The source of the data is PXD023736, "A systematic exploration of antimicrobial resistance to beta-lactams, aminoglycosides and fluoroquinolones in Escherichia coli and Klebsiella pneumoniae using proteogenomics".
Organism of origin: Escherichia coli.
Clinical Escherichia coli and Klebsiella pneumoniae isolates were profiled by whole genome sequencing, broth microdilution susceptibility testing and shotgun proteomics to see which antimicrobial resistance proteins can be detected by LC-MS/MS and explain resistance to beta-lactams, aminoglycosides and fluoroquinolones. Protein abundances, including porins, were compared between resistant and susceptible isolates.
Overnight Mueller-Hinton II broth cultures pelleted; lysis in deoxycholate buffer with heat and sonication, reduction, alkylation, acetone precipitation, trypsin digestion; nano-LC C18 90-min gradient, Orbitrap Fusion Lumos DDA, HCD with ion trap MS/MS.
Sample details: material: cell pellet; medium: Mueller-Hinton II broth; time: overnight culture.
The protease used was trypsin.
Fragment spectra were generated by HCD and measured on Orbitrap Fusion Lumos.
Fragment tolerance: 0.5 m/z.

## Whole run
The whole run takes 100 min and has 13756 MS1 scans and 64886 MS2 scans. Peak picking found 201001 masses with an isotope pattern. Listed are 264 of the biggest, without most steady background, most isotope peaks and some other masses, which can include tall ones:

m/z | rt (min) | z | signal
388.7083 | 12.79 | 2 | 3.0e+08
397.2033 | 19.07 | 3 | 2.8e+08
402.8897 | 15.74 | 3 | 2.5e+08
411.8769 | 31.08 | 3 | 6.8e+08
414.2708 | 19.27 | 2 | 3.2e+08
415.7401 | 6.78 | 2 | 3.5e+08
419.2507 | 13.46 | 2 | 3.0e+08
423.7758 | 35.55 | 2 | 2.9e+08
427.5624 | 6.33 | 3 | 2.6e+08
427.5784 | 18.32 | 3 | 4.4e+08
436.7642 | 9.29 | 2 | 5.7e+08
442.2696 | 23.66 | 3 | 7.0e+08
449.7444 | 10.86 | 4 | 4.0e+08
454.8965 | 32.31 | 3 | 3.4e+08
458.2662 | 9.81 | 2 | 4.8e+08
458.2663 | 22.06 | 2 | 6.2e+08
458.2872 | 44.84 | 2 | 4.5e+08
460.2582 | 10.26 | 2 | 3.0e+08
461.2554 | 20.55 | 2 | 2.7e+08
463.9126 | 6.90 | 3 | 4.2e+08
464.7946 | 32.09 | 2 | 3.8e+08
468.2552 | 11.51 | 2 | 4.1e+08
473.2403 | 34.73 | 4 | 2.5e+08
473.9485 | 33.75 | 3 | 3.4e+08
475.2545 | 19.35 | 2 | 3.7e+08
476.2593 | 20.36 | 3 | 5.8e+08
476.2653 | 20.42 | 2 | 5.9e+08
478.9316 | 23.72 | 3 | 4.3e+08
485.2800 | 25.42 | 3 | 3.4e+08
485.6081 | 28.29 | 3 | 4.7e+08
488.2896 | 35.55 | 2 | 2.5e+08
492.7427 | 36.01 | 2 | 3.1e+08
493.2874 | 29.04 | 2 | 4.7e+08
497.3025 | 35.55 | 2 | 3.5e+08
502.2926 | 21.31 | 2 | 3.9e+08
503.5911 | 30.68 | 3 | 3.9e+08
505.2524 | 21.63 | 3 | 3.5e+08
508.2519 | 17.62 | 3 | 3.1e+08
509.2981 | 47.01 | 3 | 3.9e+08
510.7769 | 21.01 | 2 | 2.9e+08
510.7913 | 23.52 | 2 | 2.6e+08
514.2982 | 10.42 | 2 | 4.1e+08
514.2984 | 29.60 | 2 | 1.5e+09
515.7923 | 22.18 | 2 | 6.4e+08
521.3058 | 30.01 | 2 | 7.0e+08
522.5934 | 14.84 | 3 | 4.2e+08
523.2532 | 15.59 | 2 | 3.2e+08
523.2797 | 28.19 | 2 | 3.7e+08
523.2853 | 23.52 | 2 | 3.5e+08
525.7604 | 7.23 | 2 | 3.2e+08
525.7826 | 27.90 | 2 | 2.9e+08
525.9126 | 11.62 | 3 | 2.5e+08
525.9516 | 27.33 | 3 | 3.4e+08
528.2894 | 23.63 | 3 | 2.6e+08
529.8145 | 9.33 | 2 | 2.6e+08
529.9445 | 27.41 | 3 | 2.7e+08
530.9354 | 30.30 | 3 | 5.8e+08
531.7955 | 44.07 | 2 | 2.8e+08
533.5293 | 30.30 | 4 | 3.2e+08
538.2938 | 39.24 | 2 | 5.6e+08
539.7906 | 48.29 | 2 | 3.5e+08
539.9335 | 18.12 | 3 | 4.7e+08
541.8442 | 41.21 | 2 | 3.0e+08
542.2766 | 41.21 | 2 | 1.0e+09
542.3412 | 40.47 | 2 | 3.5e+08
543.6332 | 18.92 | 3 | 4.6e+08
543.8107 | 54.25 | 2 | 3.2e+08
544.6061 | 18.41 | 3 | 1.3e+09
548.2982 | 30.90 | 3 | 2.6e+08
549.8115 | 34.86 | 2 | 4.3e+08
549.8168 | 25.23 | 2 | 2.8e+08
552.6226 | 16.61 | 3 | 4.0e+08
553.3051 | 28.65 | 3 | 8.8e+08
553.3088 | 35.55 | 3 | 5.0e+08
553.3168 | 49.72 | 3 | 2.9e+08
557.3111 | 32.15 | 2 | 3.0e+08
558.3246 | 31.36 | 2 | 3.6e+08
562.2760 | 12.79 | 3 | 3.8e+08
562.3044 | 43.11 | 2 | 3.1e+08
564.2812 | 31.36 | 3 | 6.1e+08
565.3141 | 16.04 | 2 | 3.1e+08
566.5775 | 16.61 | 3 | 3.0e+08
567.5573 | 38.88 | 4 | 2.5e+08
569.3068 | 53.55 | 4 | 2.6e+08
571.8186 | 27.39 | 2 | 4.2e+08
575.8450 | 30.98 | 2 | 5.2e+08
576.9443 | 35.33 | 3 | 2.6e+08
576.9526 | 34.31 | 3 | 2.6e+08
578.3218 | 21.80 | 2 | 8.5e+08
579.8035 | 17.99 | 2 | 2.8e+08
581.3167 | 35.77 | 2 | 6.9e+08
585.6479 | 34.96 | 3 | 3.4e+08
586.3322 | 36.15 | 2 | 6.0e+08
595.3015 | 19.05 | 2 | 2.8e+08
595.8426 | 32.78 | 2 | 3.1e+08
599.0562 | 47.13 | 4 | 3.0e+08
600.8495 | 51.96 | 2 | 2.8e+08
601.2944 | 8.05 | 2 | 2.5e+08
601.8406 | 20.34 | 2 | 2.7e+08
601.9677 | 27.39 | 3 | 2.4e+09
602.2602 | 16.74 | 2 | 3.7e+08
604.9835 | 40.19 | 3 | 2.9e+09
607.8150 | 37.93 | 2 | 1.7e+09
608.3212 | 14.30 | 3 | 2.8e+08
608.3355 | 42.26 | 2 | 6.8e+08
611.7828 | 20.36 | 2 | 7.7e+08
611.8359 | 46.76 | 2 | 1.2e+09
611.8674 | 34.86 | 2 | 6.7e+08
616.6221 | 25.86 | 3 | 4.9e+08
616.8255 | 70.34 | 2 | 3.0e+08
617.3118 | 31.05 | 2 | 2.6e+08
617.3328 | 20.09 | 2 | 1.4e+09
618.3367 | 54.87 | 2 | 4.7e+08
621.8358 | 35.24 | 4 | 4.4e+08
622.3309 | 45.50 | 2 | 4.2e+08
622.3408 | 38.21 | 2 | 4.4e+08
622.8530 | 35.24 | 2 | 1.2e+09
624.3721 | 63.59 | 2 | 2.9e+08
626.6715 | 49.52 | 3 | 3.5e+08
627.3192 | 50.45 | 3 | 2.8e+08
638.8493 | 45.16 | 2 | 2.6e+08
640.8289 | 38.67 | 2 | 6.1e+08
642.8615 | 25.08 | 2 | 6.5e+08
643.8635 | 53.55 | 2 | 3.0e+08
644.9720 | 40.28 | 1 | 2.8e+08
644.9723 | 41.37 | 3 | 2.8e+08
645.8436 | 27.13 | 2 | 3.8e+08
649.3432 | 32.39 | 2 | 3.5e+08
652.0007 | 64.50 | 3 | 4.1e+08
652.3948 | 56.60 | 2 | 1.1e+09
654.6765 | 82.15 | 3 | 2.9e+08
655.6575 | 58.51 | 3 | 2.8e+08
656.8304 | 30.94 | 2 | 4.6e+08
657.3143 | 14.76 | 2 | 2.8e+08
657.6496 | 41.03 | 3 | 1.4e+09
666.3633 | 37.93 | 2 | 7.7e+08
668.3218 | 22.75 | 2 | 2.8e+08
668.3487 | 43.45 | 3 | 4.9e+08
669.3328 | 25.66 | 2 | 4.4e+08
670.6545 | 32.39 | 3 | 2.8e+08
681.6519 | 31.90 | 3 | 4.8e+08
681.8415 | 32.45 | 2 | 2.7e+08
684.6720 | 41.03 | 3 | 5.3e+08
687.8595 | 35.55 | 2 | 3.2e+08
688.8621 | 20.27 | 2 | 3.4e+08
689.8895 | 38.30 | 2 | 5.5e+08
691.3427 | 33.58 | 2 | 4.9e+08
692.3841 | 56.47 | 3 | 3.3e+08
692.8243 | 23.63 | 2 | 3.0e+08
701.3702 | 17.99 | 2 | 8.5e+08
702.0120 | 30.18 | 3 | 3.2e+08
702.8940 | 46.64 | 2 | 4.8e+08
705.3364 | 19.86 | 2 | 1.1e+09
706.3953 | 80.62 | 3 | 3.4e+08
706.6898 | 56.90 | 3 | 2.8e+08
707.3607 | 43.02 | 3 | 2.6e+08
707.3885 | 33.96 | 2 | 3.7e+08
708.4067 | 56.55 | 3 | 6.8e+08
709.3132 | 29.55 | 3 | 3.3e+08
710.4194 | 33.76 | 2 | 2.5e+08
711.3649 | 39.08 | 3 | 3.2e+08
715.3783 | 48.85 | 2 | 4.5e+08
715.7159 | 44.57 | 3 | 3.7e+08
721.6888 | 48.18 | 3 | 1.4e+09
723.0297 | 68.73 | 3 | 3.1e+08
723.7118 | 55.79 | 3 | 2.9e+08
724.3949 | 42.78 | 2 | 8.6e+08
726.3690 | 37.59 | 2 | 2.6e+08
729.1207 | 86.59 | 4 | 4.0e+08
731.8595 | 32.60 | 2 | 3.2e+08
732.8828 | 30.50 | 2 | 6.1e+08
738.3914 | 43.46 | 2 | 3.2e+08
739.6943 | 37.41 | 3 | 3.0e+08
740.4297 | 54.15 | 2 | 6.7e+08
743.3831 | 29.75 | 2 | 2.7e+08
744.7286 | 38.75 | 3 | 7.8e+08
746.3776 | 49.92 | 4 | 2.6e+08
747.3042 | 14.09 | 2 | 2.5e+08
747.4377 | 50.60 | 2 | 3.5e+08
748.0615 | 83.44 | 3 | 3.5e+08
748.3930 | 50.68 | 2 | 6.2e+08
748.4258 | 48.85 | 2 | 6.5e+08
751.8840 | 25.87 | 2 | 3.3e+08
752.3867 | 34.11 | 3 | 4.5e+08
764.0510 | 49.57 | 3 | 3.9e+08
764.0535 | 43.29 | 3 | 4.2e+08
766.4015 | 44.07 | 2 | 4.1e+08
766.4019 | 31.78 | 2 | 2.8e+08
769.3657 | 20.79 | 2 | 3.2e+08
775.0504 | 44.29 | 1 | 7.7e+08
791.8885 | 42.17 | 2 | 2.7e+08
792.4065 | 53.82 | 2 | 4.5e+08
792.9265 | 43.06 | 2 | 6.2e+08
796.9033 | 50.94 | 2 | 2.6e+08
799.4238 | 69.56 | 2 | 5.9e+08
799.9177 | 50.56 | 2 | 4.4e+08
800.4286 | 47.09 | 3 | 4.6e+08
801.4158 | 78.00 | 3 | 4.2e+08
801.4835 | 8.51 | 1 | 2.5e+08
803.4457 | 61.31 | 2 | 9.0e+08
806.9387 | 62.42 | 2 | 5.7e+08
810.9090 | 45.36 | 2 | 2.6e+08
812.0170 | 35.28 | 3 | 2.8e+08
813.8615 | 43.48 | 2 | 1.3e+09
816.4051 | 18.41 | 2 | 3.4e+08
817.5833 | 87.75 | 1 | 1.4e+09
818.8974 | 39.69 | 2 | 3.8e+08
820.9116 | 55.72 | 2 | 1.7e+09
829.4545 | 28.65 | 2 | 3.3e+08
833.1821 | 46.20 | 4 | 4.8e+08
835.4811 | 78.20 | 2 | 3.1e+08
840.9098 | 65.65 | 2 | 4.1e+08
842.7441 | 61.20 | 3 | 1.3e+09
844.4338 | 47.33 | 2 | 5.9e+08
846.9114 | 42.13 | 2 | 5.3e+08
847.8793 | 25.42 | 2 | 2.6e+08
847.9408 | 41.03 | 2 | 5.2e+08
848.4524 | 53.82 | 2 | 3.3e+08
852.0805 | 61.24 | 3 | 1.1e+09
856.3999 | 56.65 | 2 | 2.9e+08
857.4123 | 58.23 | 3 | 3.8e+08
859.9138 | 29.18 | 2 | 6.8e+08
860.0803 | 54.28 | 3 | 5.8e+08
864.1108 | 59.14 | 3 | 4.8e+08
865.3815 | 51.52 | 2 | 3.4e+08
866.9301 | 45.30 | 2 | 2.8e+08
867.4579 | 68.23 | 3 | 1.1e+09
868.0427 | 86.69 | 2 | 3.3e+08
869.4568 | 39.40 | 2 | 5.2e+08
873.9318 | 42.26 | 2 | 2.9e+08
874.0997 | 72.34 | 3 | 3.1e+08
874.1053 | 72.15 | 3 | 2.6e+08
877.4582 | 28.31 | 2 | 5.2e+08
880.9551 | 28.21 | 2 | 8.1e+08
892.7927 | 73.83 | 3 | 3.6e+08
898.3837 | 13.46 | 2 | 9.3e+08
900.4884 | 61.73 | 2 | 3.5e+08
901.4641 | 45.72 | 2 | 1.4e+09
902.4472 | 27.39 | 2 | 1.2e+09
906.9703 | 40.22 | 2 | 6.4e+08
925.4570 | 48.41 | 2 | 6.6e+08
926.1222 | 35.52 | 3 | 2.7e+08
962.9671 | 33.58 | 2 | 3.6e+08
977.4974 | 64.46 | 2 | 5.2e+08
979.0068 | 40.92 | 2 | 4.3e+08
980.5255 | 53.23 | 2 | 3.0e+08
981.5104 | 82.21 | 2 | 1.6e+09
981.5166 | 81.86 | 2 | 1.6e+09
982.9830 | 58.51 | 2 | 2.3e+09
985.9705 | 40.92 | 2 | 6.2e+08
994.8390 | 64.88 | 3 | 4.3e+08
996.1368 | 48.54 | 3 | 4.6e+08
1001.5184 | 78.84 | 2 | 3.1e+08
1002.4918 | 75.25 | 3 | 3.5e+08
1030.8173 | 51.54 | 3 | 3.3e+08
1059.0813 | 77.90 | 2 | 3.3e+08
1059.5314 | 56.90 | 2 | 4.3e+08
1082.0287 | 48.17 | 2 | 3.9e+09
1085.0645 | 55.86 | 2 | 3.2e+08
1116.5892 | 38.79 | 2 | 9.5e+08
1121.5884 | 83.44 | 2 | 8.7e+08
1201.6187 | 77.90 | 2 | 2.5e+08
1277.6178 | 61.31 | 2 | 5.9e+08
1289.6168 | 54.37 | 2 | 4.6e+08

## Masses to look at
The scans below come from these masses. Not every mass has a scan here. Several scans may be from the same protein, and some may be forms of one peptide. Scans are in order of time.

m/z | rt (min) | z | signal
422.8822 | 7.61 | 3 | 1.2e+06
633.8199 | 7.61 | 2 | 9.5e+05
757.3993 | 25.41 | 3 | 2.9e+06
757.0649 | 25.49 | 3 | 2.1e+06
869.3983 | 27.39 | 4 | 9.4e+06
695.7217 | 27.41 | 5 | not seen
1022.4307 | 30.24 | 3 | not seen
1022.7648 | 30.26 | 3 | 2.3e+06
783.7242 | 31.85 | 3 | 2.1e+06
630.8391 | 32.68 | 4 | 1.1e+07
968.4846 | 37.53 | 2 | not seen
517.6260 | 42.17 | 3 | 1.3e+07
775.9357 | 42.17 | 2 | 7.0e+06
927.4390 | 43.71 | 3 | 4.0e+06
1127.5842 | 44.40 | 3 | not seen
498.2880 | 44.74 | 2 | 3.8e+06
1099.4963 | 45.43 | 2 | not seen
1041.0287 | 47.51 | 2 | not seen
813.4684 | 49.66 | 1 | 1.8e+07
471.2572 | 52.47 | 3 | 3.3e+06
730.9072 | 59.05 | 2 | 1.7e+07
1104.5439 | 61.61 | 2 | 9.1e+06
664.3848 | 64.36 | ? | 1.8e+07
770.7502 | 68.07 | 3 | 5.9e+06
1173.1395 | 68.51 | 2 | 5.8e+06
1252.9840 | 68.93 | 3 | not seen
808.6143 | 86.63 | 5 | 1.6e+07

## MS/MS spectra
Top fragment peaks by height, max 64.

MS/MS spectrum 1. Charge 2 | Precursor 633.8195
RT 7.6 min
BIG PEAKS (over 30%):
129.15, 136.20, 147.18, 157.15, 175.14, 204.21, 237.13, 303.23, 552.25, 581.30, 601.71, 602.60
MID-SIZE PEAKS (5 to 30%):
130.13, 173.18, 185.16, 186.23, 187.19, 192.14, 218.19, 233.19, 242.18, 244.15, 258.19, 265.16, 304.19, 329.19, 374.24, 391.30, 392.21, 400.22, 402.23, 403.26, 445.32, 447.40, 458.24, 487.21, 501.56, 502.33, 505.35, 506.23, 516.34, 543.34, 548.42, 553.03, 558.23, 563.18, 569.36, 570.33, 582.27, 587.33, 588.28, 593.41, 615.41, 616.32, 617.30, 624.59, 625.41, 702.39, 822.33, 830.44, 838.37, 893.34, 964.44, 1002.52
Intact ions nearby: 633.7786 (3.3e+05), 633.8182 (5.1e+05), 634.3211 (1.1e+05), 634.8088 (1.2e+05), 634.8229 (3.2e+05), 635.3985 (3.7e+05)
Peak labels:
| m/z | ion |
|---|---|
| 147.18 | y(1)+ +K |
| 204.21 | y(2)+ +G |
| 303.23 | y(3)+ +V |
| 374.24 | y(4)+ +A |
| 445.32 | y(5)+ +A |
| 516.34 | y(6)+ +A |
| 587.33 | y(7)+ +A |
| 702.39 | y(8)+ +D |
| 830.44 | y(9)+ +K |
| 1002.52 | y(11)+ +GN[Deamidated] |
| 552.25 | y(12)++ +T |
| 265.16 | b(2)+ +YT |
| 822.33 | b(8)+ |
| 893.34 | b(9)+ +A |
| 964.44 | b(10)+ +A |
| 129.15 | y(1)-H2O+ |
| 186.23 | y(2)-H2O+ |
| 237.13 | a(2)+ |
Assignment: YTGN[Deamidated]KDAAAAVGK (prob. 0.98)

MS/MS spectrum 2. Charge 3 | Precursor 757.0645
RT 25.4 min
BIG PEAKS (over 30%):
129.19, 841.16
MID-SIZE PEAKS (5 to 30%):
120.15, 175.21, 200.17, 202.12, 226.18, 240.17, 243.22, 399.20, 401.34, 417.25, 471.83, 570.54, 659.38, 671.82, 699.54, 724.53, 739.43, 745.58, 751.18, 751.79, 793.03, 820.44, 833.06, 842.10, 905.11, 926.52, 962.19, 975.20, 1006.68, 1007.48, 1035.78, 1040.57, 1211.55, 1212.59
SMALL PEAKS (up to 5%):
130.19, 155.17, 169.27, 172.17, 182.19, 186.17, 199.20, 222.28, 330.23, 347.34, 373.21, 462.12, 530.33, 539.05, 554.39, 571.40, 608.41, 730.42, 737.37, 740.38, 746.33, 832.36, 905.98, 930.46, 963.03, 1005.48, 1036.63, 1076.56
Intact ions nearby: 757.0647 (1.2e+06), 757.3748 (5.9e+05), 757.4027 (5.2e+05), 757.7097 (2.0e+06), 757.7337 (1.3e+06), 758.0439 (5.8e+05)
Peak labels:
| m/z | ion |
|---|---|
| 175.21 | y(1)+ +R |
| 471.83 | y(8)++ |
| 699.54 | y(12)++ |
| 841.16 | y(15)++ +PGE |
| 905.11 | y(16)++ +K |
| 962.19 | y(17)++ +N |
| 1035.78 | y(18)++ +F |
| 200.17 | b(2)+ +QA |
| 347.34 | b(3)+ +F |
| 1212.59 | b(11)+ |
| 1040.57 | y(9)-NH3+ |
| 330.23 | b(3)-NH3+ |
| 172.17 | a(2)+ |
| 751.18 | precursor-H2O+++ |
| 120.15 | imm(F) |
Assignment: QAFNKPGELNIDRVNAQQAR (prob. 0.90)

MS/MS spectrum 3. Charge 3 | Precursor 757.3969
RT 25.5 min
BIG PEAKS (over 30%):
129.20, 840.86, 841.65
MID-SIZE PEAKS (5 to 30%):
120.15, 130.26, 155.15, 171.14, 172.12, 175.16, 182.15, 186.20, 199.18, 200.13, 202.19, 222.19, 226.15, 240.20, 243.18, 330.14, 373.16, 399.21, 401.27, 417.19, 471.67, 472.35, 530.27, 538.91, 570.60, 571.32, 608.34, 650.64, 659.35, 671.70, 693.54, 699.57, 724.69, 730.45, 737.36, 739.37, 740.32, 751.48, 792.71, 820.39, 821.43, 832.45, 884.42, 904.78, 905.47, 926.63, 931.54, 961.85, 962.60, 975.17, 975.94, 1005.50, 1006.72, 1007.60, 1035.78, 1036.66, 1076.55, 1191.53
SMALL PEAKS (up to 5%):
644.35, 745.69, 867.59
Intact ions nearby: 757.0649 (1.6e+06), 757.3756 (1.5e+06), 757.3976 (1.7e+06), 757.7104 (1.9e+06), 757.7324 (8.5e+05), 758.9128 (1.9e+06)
Peak labels:
| m/z | ion |
|---|---|
| 175.16 | y(1)+ +R |
| 471.67 | y(8)++ |
| 699.57 | y(12)++ |
| 792.71 | y(14)++ +GE |
| 840.86 | y(15)++ +P |
| 904.78 | y(16)++ +K |
| 1035.78 | y(18)++ +FN |
| 200.13 | b(2)+ +QA |
| 884.42 | b(16)++ |
| 182.15 | b(2)-H2O+ |
| 330.14 | b(3)-NH3+ |
| 571.32 | b(5)-H2O+ |
| 751.48 | precursor-H2O+++ |
| 120.15 | imm(F) |
Assignment: QAFNKPGELNIDRVNAQQAR selected as M+1 (prob. 0.55); QAFNKPGELNIDRVNAQ[Deamidated]QAR (prob. 0.15); QAFNKPGELNIDRVNAQQ[Deamidated]AR (prob. 0.10); anything else (prob. 0.20)

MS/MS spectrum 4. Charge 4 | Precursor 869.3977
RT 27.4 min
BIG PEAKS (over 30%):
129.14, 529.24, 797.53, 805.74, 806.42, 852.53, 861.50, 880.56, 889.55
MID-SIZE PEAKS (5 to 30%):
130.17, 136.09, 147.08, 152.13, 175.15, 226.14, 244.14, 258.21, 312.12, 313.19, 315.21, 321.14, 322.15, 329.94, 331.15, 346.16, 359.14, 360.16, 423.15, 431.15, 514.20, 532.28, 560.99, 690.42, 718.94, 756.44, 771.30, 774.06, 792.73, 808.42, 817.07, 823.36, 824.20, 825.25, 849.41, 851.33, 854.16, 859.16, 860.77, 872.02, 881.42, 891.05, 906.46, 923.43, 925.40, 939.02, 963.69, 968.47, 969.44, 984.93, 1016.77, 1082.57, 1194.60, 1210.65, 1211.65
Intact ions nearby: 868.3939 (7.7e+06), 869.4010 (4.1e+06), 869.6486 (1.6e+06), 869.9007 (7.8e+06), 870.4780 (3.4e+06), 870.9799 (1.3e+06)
Peak labels:
| m/z | ion |
|---|---|
| 147.08 | y(1)+ +K |
| 346.16 | y(3)+ +AQ |
| 532.28 | y(5)+ +AD |
| 808.42 | y(7)+ +M[Oxidation]E |
| 923.43 | y(8)+ +D |
| 849.41 | y(15)++ |
| 906.46 | y(16)++ +N |
| 244.14 | b(2)+ +EN |
| 331.15 | b(3)+ +S |
| 925.40 | b(8)+ |
| 889.55 | b(16)++ |
| 771.30 | b(21)+++ |
| 129.14 | y(1)-H2O+ |
| 514.20 | y(5)-H2O+ |
| 226.14 | b(2)-H2O+ |
| 880.56 | b(16)-H2O++ |
| 939.02 | b(17)++ or b(25)+++ |
Assignment: ENSQEAHEAIRPSDVNVM[Oxidation]AESLKDM[Oxidation]EADAQK (prob. 0.90)

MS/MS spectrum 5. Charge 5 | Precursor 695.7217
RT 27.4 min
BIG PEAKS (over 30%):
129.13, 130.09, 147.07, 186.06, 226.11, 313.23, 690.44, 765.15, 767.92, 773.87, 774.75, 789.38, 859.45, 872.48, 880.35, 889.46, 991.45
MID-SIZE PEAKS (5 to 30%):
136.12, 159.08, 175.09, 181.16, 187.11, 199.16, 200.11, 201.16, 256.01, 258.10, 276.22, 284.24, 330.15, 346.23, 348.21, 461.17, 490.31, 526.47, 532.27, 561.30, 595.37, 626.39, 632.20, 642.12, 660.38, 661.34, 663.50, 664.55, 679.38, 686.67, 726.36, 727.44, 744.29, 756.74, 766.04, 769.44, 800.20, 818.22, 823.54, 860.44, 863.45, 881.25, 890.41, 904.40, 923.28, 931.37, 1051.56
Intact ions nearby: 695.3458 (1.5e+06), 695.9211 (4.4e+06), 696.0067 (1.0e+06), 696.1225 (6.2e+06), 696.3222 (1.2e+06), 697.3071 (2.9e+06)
Same neutral mass as scan 4, at another charge and at about the same time. Shared peaks include scan 4's b(16)++, y(1)+, y(3)+, y(5)+ and y(8)+.
Peak labels:
| m/z | ion |
|---|---|
| 147.07 | y(1)+ +K |
| 346.23 | y(3)+ +AQ |
| 461.17 | y(4)+ +D |
| 532.27 | y(5)+ +A |
| 661.34 | y(6)+ +E |
| 923.28 | y(8)+ +DM[Oxidation] |
| 1051.56 | y(9)+ +K |
| 526.47 | y(9)++ |
| 726.36 | y(13)++ |
| 789.38 | y(21)+++ |
| 889.46 | b(16)++ |
| 129.13 | y(1)-H2O+ |
| 258.10 | y(2)-NH3+ |
| 226.11 | b(2)-H2O+ |
| 823.54 | b(15)-H2O++ |
| 626.39 | y(11)++ or b(17)+++ |
Assignment: ENSQEAHEAIRPSDVNVM[Oxidation]AESLKDM[Oxidation]EADAQK (prob. 0.90)

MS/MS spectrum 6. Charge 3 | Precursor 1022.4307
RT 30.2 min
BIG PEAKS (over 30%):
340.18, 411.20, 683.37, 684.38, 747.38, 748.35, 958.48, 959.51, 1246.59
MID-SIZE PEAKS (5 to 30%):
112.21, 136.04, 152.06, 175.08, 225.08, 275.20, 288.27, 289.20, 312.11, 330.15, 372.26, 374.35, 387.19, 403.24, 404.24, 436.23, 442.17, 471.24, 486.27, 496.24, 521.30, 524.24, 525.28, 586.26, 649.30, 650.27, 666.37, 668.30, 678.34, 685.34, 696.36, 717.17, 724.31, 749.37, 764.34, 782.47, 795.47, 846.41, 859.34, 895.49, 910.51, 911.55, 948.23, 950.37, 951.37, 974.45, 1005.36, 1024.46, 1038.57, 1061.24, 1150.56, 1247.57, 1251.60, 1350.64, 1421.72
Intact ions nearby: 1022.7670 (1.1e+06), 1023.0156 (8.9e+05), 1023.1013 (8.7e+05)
Peak labels:
| m/z | ion |
|---|---|
| 175.08 | y(1)+ +R |
| 436.23 | y(3)+ +M[Oxidation]N |
| 275.20 | y(4)++ +I |
| 747.38 | y(6)+ +PT |
| 374.35 | y(6)++ |
| 846.41 | y(7)+ +V |
| 974.45 | y(9)+ +GA |
| 696.36 | y(12)++ +C[Carbamidomethyl]EQ |
| 959.51 | y(17)++ |
| 442.17 | b(4)+ |
| 717.17 | b(6)+ +C[Carbamidomethyl]D |
| 948.23 | b(8)+ +AC[Carbamidomethyl] |
| 1061.24 | b(9)+ +I |
| 724.31 | b(13)++ |
| 748.35 | y(6)+ M+1 |
Assignment: SC[Carbamidomethyl]GHC[Carbamidomethyl]DAC[Carbamidomethyl]ISGNQINC[Carbamidomethyl]EQGAVPTIM[Oxidation]NR (prob. 0.99)

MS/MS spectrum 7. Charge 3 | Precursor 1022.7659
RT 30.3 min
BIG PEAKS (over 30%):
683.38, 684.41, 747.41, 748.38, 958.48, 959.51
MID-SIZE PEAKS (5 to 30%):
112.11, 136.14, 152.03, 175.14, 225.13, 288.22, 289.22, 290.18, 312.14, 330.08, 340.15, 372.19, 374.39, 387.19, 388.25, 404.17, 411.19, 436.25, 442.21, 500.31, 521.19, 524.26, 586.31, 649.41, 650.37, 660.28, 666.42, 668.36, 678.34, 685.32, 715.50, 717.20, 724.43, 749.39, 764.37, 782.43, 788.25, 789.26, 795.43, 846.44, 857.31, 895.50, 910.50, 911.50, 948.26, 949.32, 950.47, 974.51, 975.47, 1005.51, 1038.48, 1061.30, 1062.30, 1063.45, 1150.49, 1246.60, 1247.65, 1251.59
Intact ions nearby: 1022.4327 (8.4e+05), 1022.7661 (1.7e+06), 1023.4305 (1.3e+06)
Peak labels:
| m/z | ion |
|---|---|
| 175.14 | y(1)+ +R |
| 289.22 | y(2)+ +N |
| 436.25 | y(3)+ +M[Oxidation] |
| 650.37 | y(5)+ +TI |
| 747.41 | y(6)+ +P |
| 374.39 | y(6)++ |
| 846.44 | y(7)+ +V |
| 974.51 | y(9)+ +GA |
| 442.21 | b(4)+ |
| 717.20 | b(6)+ +C[Carbamidomethyl]D |
| 788.25 | b(7)+ +A |
| 948.26 | b(8)+ +C[Carbamidomethyl] |
| 1061.30 | b(9)+ +I |
| 660.28 | b(12)++ +SGN |
| 724.43 | b(13)++ +Q |
| 715.50 | b(13)-H2O++ |
| 748.38 | y(6)+ M+1 |
| 789.26 | b(7)+ M+1 |
| 949.32 | b(8)+ M+1 |
| 975.47 | y(9)+ M+1 |
| 1062.30 | b(9)+ M+1 |
Assignment: SC[Carbamidomethyl]GHC[Carbamidomethyl]DAC[Carbamidomethyl]ISGNQINC[Carbamidomethyl]EQGAVPTIM[Oxidation]NR selected as M+1 (prob. 0.95)

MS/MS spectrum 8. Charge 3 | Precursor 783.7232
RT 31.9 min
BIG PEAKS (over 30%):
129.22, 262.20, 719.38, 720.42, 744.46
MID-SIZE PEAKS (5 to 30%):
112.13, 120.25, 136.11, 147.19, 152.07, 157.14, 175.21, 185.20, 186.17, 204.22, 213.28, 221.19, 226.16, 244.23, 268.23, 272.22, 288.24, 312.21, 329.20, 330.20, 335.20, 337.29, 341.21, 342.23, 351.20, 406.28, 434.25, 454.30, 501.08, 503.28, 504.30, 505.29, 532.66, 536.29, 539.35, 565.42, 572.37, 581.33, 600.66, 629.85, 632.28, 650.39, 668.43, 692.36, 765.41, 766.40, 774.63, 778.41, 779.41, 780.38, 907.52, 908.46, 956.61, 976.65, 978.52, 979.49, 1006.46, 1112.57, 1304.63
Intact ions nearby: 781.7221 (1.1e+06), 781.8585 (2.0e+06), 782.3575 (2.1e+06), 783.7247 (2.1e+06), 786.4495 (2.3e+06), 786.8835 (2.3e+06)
Peak labels:
| m/z | ion |
|---|---|
| 175.21 | y(1)+ +R |
| 262.20 | y(2)+ +S |
| 503.28 | y(5)+ +AVA |
| 779.41 | y(7)+ +FE |
| 907.52 | y(8)+ +K |
| 454.30 | y(8)++ |
| 978.52 | y(9)+ +A |
| 976.65 | y(17)++ |
| 185.20 | b(2)+ +SP |
| 268.23 | b(5)++ +VNH |
| 565.42 | b(10)++ |
| 629.85 | b(11)++ +E |
| 157.14 | a(2)+ or y(1)-H2O+ |
| 632.28 | y(6)+ or b(6)-NH3+ |
| 120.25 | imm(F) |
| 780.38 | y(7)+ M+1 |
| 908.46 | y(8)+ M+1 |
| 979.49 | y(9)+ M+1 |
Assignment: SPVNHNVDHEEIAKFEAVASR (prob. 0.99)

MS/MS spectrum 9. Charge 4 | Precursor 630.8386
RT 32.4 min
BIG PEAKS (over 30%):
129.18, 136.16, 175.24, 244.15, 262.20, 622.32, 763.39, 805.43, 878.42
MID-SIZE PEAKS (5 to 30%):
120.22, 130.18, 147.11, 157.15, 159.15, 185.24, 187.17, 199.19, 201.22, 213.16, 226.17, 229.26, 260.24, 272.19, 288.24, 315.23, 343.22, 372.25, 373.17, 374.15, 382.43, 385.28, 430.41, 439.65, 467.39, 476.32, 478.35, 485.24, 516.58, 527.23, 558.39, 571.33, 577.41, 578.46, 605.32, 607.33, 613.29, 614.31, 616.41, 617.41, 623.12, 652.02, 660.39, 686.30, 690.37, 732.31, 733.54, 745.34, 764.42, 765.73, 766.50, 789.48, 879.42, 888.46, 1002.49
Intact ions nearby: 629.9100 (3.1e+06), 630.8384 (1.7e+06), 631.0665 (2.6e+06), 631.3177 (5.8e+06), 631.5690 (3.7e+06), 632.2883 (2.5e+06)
Peak labels:
| m/z | ion |
|---|---|
| 147.11 | y(1)+ +K |
| 260.24 | y(2)+ +L |
| 374.15 | y(3)+ +N |
| 244.15 | y(4)++ +L |
| 878.42 | y(7)+ +MM[Oxidation]I |
| 622.32 | y(10)++ +HNI |
| 201.22 | b(2)+ +IS |
| 272.19 | b(5)++ +LKT |
| 690.37 | b(6)+ +F |
| 765.73 | b(12)++ |
| 129.18 | y(1)-H2O+ |
| 120.22 | imm(F) |
| 136.16 | imm(Y) |
| 879.42 | y(7)+ M+1 |
Assignment: ISLKTFYC[Carbamidomethyl]HKHNIMM[Oxidation]ILNLK (prob. 0.60); ISLKTFYC[Carbamidomethyl]HKHNIM[Oxidation]MILNLK (prob. 0.40)

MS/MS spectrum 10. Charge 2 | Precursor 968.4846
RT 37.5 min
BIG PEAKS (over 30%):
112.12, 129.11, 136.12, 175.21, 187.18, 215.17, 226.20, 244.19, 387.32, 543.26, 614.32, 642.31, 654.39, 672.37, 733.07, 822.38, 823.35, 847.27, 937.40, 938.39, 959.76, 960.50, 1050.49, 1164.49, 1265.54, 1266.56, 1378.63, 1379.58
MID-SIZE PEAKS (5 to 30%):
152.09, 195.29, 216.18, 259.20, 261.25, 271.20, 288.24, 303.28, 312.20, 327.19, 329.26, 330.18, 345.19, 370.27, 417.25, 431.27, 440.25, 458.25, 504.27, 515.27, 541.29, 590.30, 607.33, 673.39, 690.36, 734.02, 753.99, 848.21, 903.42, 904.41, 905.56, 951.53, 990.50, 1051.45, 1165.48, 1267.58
Peak labels:
| m/z | ion |
|---|---|
| 175.21 | y(1)+ +R |
| 288.24 | y(2)+ +L |
| 387.32 | y(3)+ +V |
| 903.42 | y(8)+ |
| 990.50 | y(9)+ +S |
| 733.07 | y(12)++ +RW[Trp->Kynurenin]Q |
| 847.27 | y(14)++ +ID |
| 244.19 | b(2)+ +QD |
| 271.20 | y(2)-NH3+ |
| 370.27 | y(3)-NH3+ |
| 226.20 | b(2)-H2O+ |
| 329.26 | a(3)+ |
| 959.76 | precursor-H2O++ |
Assignment: QDIDRW[Trp->Kynurenin]QSTSVNDVLR (prob. 0.80); anything else (prob. 0.20)

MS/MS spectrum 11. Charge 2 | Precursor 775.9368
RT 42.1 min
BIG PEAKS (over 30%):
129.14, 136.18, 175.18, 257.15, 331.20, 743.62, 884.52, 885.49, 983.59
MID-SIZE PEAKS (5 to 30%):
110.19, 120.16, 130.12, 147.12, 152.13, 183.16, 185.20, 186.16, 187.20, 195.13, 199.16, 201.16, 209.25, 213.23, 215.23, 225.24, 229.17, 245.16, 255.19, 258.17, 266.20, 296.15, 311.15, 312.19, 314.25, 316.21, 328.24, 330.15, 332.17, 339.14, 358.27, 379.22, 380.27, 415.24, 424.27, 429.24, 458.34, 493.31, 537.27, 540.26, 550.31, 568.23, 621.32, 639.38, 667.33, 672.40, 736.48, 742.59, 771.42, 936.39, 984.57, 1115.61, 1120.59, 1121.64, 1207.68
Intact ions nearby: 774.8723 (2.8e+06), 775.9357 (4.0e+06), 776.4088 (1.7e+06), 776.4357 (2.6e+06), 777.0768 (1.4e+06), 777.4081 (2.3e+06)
Peak labels:
| m/z | ion |
|---|---|
| 175.18 | y(1)+ +R |
| 331.20 | y(3)+ +GV |
| 672.40 | y(6)+ +LID |
| 771.42 | y(7)+ +V |
| 884.52 | y(8)+ +L |
| 983.59 | y(9)+ +V |
| 1120.59 | y(10)+ +H |
| 1207.68 | y(11)+ +S |
| 568.23 | b(6)+ |
| 667.33 | b(7)+ +V |
| 257.15 | y(2)-NH3+ |
| 550.31 | b(6)-H2O+ |
| 245.16 | a(3)+ |
| 316.21 | a(4)+ |
| 540.26 | a(6)+ |
| 885.49 | y(8)+ M+1 |
| 984.57 | y(9)+ M+1 |
| 1121.64 | y(10)+ M+1 |
Assignment: GTNASHVLVLIDGVR (prob. 0.99)

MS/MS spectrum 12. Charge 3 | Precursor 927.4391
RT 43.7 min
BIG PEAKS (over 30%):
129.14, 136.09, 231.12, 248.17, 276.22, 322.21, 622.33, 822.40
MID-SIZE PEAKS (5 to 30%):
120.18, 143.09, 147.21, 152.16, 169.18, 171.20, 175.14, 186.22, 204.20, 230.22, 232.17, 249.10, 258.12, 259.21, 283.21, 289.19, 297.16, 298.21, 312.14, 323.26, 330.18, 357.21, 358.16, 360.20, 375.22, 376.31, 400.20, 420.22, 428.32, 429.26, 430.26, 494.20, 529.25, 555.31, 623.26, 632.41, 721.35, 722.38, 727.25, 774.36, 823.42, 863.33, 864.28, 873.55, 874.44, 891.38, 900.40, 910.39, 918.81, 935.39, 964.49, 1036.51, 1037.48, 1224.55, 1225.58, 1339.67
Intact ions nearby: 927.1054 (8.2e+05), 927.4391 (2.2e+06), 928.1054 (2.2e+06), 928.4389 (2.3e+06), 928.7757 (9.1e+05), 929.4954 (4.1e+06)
Peak labels:
| m/z | ion |
|---|---|
| 175.14 | y(1)+ +R |
| 322.21 | y(2)+ +F |
| 494.20 | y(4)+ +GD |
| 283.21 | y(5)++ +A |
| 622.33 | y(6)+ +G |
| 721.35 | y(7)+ +V |
| 822.40 | y(8)+ +T |
| 935.39 | y(9)+ +L |
| 1036.51 | y(10)+ +T |
| 1224.55 | y(12)+ +ST |
| 1339.67 | y(13)+ +D |
| 276.22 | b(2)+ +QF |
| 375.22 | b(3)+ +V |
| 420.22 | y(3)-NH3+ |
| 258.12 | b(2)-H2O+ |
| 357.21 | b(3)-H2O+ |
| 358.16 | b(3)-NH3+ |
| 428.32 | b(4)-H2O+ |
| 429.26 | b(4)-NH3+ |
| 863.33 | b(7)-H2O+ |
| 964.49 | b(8)-H2O+ |
| 248.17 | a(2)+ |
| 120.18 | imm(F) |
| 136.09 | imm(Y) |
| 623.26 | y(6)+ M+1 |
| 722.38 | y(7)+ M+1 |
| 823.42 | y(8)+ M+1 |
| 1037.48 | y(10)+ M+1 |
| 1225.58 | y(12)+ M+1 |
Assignment: QFVAC[Carbamidomethyl]QM[Oxidation]TPAKYDSTTLTVGAGDFR (prob. 0.99)

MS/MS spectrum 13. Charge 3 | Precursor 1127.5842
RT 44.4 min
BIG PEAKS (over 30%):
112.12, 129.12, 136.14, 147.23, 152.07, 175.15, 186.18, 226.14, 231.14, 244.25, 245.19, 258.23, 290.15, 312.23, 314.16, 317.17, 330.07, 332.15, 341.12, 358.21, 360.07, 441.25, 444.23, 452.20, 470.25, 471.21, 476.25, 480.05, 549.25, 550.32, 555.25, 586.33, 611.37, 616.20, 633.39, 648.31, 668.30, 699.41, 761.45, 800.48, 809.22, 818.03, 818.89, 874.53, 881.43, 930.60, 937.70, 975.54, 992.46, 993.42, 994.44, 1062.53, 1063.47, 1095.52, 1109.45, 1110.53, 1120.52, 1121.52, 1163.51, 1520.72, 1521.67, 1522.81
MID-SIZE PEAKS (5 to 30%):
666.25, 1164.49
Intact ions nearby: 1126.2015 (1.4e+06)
Peak labels:
| m/z | ion |
|---|---|
| 175.15 | y(1)+ +R |
| 633.39 | y(6)+ |
| 761.45 | y(7)+ +Q |
| 874.53 | y(8)+ +L |
| 975.54 | y(9)+ +T |
| 1062.53 | y(10)+ +S |
| 1163.51 | y(11)+ +T |
| 1520.72 | y(14)+ +PFI |
| 937.70 | y(18)++ |
| 992.46 | b(8)+ |
| 1120.52 | b(9)+ +K |
| 818.03 | b(14)++ |
| 930.60 | b(17)++ +PGA |
| 1109.45 | b(20)++ +PFI |
| 332.15 | b(3)-H2O+ |
| 136.14 | imm(Y) |
| 993.42 | b(8)+ M+1 |
| 1121.52 | b(9)+ M+1 |
| 1164.49 | y(11)+ M+1 |
| 1521.67 | y(14)+ M+1 |
Assignment: YSVLEREDKPTTSKPGAPFITSTLQQAASTR selected as M+1 (prob. 0.35); anything else (prob. 0.65)

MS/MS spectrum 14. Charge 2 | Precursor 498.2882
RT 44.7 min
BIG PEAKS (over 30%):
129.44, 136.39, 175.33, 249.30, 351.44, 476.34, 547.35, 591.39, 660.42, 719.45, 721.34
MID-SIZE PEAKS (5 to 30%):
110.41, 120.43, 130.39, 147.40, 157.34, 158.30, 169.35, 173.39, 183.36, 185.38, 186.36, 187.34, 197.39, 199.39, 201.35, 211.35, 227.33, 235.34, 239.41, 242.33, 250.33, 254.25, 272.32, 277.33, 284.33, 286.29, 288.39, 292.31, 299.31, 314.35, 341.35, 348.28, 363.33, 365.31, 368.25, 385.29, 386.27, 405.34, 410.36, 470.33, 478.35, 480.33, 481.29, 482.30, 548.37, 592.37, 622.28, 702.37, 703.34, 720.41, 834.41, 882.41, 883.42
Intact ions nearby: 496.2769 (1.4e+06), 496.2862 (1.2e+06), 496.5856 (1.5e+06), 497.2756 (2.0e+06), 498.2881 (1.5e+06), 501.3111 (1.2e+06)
Peak labels:
| m/z | ion |
|---|---|
| 175.33 | y(1)+ +R |
| 365.31 | y(2)+ +W[Trp->Kynurenin] |
| 478.35 | y(3)+ +I |
| 591.39 | y(4)+ +L |
| 719.45 | y(5)+ +Q |
| 882.41 | y(6)+ +Y |
| 277.33 | b(2)+ +LY |
| 405.34 | b(3)+ +Q |
| 249.30 | a(2)+ |
| 592.37 | y(4)+ M+1 |
| 720.41 | y(5)+ M+1 |
| 883.42 | y(6)+ M+1 |
Assignment: LYQLIW[Trp->Kynurenin]R (prob. 0.90)

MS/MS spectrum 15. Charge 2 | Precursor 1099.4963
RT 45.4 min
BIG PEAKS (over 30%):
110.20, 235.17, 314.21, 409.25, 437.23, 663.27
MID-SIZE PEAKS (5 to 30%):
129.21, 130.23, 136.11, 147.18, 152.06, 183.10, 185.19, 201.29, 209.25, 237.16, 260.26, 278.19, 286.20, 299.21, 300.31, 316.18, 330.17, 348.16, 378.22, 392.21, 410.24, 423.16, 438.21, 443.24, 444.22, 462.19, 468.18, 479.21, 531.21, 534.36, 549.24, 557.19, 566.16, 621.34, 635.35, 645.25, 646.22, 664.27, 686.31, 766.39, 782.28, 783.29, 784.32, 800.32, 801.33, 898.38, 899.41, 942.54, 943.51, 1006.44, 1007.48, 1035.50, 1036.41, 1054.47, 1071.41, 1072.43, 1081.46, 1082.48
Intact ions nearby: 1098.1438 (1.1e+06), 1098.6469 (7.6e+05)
Peak labels:
| m/z | ion |
|---|---|
| 147.18 | y(1)+ +K |
| 260.26 | y(2)+ +L |
| 423.16 | y(3)+ +Y |
| 201.29 | b(2)+ +[Acetyl]-SA |
| 314.21 | b(3)+ +I |
| 443.24 | b(4)+ +E |
| 557.19 | b(5)+ +N |
| 129.21 | y(1)-H2O+ |
| 534.36 | y(4)-NH3+ |
| 183.10 | b(2)-H2O+ |
| 686.31 | b(6)-H2O+ |
| 286.20 | a(3)+ |
| 110.20 | imm(H) |
| 136.11 | imm(Y) |
Assignment: [Acetyl]-SAIENFDAHTPM[Oxidation]M[Oxidation]QQYLK (prob. 0.95)

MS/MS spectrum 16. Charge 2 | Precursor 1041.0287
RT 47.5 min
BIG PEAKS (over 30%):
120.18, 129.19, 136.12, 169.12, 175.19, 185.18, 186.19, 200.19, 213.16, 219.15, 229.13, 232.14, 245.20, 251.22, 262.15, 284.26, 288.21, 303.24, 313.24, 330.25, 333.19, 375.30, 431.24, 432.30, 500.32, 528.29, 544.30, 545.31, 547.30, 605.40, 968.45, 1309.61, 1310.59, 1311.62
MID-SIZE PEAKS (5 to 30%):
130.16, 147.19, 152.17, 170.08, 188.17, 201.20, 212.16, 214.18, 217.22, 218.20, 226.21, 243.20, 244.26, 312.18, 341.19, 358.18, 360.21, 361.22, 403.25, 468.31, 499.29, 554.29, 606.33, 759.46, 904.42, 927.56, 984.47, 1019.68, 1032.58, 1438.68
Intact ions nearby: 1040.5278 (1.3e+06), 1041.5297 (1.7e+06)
Peak labels:
| m/z | ion |
|---|---|
| 175.19 | y(1)+ +R |
| 403.25 | y(3)+ +LN[Deamidated] |
| 984.47 | y(8)+ |
| 1310.59 | y(12)+ |
| 1438.68 | y(13)+ +K |
| 232.14 | b(2)+ +AC[Carbamidomethyl] |
| 303.24 | b(3)+ +A |
| 431.24 | b(4)+ +Q |
| 544.30 | b(5)+ +L |
| 120.18 | imm(F) |
| 1311.62 | y(12)+ M+1 |
Assignment: AC[Carbamidomethyl]AQLVKPGGDVFFSTLN[Deamidated]R (prob. 0.85); anything else (prob. 0.15)

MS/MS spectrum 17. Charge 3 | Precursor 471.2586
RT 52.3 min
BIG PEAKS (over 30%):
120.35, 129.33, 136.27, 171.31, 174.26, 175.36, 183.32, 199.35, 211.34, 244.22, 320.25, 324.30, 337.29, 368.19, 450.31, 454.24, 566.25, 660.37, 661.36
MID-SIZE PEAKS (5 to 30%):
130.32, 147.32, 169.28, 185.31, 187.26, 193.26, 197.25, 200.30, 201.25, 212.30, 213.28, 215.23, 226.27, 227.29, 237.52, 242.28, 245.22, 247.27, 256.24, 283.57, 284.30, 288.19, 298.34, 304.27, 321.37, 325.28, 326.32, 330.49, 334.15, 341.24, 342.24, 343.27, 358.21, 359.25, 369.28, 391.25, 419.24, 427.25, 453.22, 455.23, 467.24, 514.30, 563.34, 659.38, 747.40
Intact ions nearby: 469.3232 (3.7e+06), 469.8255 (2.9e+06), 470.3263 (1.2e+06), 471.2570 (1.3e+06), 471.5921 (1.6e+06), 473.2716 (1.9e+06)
Peak labels:
| m/z | ion |
|---|---|
| 147.32 | y(1)+ +K |
| 337.29 | y(2)+ +W[Trp->Kynurenin] |
| 450.31 | y(3)+ +L |
| 563.34 | y(4)+ +L |
| 660.37 | y(5)+ +P |
| 747.40 | y(6)+ +S |
| 199.35 | b(2)+ +VV |
| 256.24 | b(3)+ +G |
| 419.24 | b(4)+ +Y |
| 566.25 | b(5)+ +M[Oxidation] |
| 324.30 | b(6)-H2O++ |
| 171.31 | a(2)+ |
| 136.27 | imm(Y) |
| 661.36 | y(5)+ M+1 |
Assignment: VVGYM[Oxidation]VSPLLW[Trp->Kynurenin]K (prob. 0.90)

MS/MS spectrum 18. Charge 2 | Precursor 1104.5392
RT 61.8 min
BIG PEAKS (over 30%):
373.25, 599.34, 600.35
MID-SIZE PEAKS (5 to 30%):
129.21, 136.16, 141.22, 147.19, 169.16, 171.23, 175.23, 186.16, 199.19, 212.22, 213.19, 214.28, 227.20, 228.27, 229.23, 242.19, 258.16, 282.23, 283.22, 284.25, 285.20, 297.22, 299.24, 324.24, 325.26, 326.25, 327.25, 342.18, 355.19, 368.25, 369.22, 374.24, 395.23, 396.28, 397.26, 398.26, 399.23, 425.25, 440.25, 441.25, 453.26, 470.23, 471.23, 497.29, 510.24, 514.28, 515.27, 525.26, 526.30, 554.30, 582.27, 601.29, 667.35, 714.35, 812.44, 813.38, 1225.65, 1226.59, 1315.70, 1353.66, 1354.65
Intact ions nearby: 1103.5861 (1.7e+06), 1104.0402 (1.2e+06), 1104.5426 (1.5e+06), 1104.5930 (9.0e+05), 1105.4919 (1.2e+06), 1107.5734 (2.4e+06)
Peak labels:
| m/z | ion |
|---|---|
| 147.19 | y(1)+ +K |
| 373.25 | y(3)+ +PE |
| 812.44 | y(7)+ |
| 169.16 | b(2)+ +AP |
| 283.22 | b(3)+ +N |
| 396.28 | b(4)+ +L |
| 453.26 | b(5)+ +G |
| 582.27 | b(6)+ +Q[Deamidated] |
| 1225.65 | b(11)+ |
| 129.21 | y(1)-H2O+ |
| 258.16 | y(2)-H2O+ |
| 355.19 | y(3)-H2O+ |
| 470.23 | y(4)-H2O+ |
| 141.22 | a(2)+ |
| 368.25 | a(4)+ |
| 425.25 | a(5)+ |
| 554.30 | a(6)+ |
| 136.16 | imm(Y) |
| 374.24 | y(3)+ M+1 |
Assignment: APNLGQ[Deamidated]LYGFYGNPNLDPEK (prob. 0.55); APNLGQLYGFYGNPN[Deamidated]LDPEK (prob. 0.10); APNLGQLYGFYGNPNLDPEK selected as M+1 (prob. 0.10); APN[Deamidated]LGQLYGFYGNPNLDPEK (prob. 0.05); anything else (prob. 0.20)

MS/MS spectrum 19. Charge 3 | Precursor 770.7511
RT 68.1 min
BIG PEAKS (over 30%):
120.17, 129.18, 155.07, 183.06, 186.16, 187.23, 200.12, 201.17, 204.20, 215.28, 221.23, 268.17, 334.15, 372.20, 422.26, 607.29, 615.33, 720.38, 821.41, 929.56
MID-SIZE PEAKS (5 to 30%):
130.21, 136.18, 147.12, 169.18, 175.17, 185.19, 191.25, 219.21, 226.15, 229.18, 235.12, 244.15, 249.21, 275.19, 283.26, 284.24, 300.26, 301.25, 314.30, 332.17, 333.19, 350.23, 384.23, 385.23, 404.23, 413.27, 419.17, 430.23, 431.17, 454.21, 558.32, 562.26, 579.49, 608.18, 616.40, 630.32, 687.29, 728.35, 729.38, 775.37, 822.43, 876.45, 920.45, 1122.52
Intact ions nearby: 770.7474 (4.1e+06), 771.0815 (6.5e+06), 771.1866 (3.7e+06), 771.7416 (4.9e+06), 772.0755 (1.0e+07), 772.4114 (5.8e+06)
Peak labels:
| m/z | ion |
|---|---|
| 147.12 | y(1)+ +K |
| 204.20 | y(2)+ +G |
| 275.19 | y(3)+ +A |
| 422.26 | y(4)+ +F |
| 607.29 | y(6)+ +GQ |
| 720.38 | y(7)+ +L |
| 821.41 | y(8)+ +T |
| 920.45 | y(9)+ +V |
| 1122.52 | y(11)+ +SD |
| 562.26 | y(11)++ |
| 775.37 | y(15)++ |
| 200.12 | b(2)+ +AQ |
| 301.25 | b(3)+ +T |
| 129.18 | y(1)-H2O+ |
| 186.16 | y(2)-H2O+ |
| 404.23 | y(4)-H2O+ |
| 183.06 | b(2)-NH3+ |
| 430.23 | b(4)-H2O+ |
| 120.17 | imm(F) |
| 608.18 | y(6)+ M+1 |
| 822.43 | y(8)+ M+1 |
Assignment: AQTFTLVAKDLSDVTLGQFAGK (prob. 0.99)

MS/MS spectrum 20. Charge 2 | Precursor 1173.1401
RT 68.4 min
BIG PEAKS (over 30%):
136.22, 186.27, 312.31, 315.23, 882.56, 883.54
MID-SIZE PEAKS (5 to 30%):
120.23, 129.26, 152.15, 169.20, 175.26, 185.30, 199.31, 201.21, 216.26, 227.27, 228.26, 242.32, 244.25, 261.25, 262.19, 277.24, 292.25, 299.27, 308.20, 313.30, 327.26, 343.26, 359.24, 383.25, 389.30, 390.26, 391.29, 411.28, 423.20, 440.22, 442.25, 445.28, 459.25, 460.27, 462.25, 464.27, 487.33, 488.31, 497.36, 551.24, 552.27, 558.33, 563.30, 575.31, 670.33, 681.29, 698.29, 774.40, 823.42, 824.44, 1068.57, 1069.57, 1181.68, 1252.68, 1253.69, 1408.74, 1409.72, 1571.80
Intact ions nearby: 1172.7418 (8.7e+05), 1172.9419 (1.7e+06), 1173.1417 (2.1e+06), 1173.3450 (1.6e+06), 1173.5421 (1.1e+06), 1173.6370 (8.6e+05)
Peak labels:
| m/z | ion |
|---|---|
| 175.26 | y(1)+ +R |
| 487.33 | y(5)+ |
| 882.56 | y(9)+ |
| 1068.57 | y(11)+ +AD |
| 1181.68 | y(12)+ +I |
| 1252.68 | y(13)+ +A |
| 1408.74 | y(15)+ +GV |
| 1571.80 | y(16)+ +Y |
| 186.27 | b(2)+ +NA |
| 315.23 | b(3)+ +E |
| 462.25 | b(4)+ +F |
| 575.31 | b(5)+ +L |
| 774.40 | b(7)+ +QA |
| 299.27 | y(3)-H2O+ |
| 169.20 | b(2)-NH3+ |
| 445.28 | b(4)-NH3+ |
| 558.33 | b(5)-NH3+ |
| 120.23 | imm(F) |
| 136.22 | imm(Y) |
| 883.54 | y(9)+ M+1 |
| 1069.57 | y(11)+ M+1 |
| 1253.69 | y(13)+ M+1 |
| 1409.72 | y(15)+ M+1 |
Assignment: NAEFLQAYGVAIADGPLKGLAAR (prob. 0.99)

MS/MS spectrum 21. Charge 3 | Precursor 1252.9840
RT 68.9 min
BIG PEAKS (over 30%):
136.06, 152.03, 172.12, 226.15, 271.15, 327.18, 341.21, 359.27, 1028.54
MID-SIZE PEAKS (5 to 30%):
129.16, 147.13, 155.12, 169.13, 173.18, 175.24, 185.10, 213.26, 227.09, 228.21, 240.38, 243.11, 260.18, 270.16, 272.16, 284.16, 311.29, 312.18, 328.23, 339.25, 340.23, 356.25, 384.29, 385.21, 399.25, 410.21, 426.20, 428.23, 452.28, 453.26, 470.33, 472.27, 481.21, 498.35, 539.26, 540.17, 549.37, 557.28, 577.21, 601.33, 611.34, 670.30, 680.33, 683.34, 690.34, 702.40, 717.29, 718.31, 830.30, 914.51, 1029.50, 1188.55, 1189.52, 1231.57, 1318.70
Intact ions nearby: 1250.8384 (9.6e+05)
Peak labels:
| m/z | ion |
|---|---|
| 147.13 | y(1)+ +K |
| 260.18 | y(2)+ +L |
| 359.27 | y(3)+ +V |
| 472.27 | y(4)+ +I |
| 601.33 | y(5)+ +E |
| 702.40 | y(6)+ +T |
| 1028.54 | y(9)+ +PTQ |
| 1188.55 | y(10)+ +C[Carbamidomethyl] |
| 172.12 | b(2)+ +GN |
| 271.15 | b(3)+ +V |
| 136.06 | b(3)++ |
| 384.29 | b(4)+ +I |
| 498.35 | b(5)+ +N |
| 611.34 | b(6)+ +L |
| 718.31 | b(14)++ |
| 129.16 | y(1)-H2O+ |
| 341.21 | y(3)-H2O+ |
| 481.21 | b(5)-NH3+ |
| 680.33 | b(7)-H2O+ |
| 243.11 | a(3)+ |
| 356.25 | a(4)+ |
| 470.33 | a(5)+ |
| 914.51 | y(17)++ or y(8)-NH3+ |
| 1318.70 | b(13)-H2O+ or y(24)-H2O++ |
| 1029.50 | y(9)+ M+1 |
Assignment: GNVINLSLGFSHPVDHQLPAGITAEC[Carbamidomethyl]PTQTEIVLK selected as M+1 (prob. 0.75); GNVINLSLGFSHPVDHQ[Deamidated]LPAGITAEC[Carbamidomethyl]PTQTEIVLK (prob. 0.10); GNVINLSLGFSHPVDHQLPAGITAEC[Carbamidomethyl]PTQ[Deamidated]TEIVLK (prob. 0.05); anything else (prob. 0.10)

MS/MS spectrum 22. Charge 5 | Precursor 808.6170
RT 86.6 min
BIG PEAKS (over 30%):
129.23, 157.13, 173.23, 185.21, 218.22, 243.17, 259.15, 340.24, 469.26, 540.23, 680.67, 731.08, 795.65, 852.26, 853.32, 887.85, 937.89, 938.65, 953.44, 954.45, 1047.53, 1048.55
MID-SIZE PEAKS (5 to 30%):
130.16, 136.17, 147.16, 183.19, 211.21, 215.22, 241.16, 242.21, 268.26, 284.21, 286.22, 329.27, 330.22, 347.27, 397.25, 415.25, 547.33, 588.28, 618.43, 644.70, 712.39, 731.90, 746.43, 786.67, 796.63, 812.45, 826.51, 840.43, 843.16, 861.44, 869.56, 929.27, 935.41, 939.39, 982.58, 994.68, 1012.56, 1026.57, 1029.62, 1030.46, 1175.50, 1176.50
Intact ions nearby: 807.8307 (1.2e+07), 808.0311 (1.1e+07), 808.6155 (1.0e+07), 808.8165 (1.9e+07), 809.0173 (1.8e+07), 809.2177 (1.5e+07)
Peak labels: none made
Assignment: unassigned

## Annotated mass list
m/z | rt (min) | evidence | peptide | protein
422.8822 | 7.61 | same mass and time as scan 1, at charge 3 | YTGN[Deamidated]KDAAAAVGK | rplR
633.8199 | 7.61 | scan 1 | YTGN[Deamidated]KDAAAAVGK | rplR
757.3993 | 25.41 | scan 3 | QAFNKPGELNIDRVNAQQAR selected as M+1 (uncertain) | topA, if the peptide is right
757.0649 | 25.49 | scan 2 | QAFNKPGELNIDRVNAQQAR | topA
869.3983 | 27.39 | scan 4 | ENSQEAHEAIRPSDVNVM[Oxidation]AESLKDM[Oxidation]EADAQK | topA
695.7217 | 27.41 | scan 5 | ENSQEAHEAIRPSDVNVM[Oxidation]AESLKDM[Oxidation]EADAQK | topA
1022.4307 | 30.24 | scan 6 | SC[Carbamidomethyl]GHC[Carbamidomethyl]DAC[Carbamidomethyl]ISGNQINC[Carbamidomethyl]EQGAVPTIM[Oxidation]NR | ahr
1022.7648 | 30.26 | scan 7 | SC[Carbamidomethyl]GHC[Carbamidomethyl]DAC[Carbamidomethyl]ISGNQINC[Carbamidomethyl]EQGAVPTIM[Oxidation]NR selected as M+1 | ahr
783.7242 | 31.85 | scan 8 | SPVNHNVDHEEIAKFEAVASR | ubiG
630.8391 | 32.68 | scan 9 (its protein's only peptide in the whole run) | ISLKTFYC[Carbamidomethyl]HKHNIMM[Oxidation]ILNLK (site uncertain) | dctR (rests on one peptide)
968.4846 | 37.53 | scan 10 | QDIDRW[Trp->Kynurenin]QSTSVNDVLR (uncertain) | btuB, if the peptide is right
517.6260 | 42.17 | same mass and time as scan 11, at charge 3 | GTNASHVLVLIDGVR | btuB
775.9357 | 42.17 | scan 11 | GTNASHVLVLIDGVR | btuB
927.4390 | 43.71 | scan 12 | QFVAC[Carbamidomethyl]QM[Oxidation]TPAKYDSTTLTVGAGDFR | topA
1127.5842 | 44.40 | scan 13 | YSVLEREDKPTTSKPGAPFITSTLQQAASTR selected as M+1 (only a guess) | topA, if the peptide is right
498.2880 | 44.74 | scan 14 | LYQLIW[Trp->Kynurenin]R | topA
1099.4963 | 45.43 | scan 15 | [Acetyl]-SAIENFDAHTPM[Oxidation]M[Oxidation]QQYLK | mutS
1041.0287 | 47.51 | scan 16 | AC[Carbamidomethyl]AQLVKPGGDVFFSTLN[Deamidated]R | ubiG
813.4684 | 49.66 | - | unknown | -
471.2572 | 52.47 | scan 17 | VVGYM[Oxidation]VSPLLW[Trp->Kynurenin]K | topA
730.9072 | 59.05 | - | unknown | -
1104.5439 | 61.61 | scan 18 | APNLGQ[Deamidated]LYGFYGNPNLDPEK (uncertain) | btuB, if the peptide is right
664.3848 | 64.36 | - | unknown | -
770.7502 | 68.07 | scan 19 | AQTFTLVAKDLSDVTLGQFAGK | tpx
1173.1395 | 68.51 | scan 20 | NAEFLQAYGVAIADGPLKGLAAR | tpx
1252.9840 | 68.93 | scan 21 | GNVINLSLGFSHPVDHQLPAGITAEC[Carbamidomethyl]PTQTEIVLK selected as M+1 (modification uncertain) | rplF
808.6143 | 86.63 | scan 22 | unknown | -

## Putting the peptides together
- Scans 2, 4, 5, 12, 14 and 17: 5 peptides of DNA topoisomerase 1 (topA, P06612). These scans cover residues 149-168, 174-185 and 359-421 of its 865 residues. Scans 3 and 13 may belong here too.
- Scans 8 and 16: 2 peptides of Ubiquinone biosynthesis O-methyltransferase (ubiG, Q8XE29). These scans cover residues 6-26 and 144-162 of its 240 residues.
- Scans 19 and 20: 2 peptides of Thiol peroxidase (tpx, P0A864). These scans cover residues 25-46 and 111-133 of its 168 residues.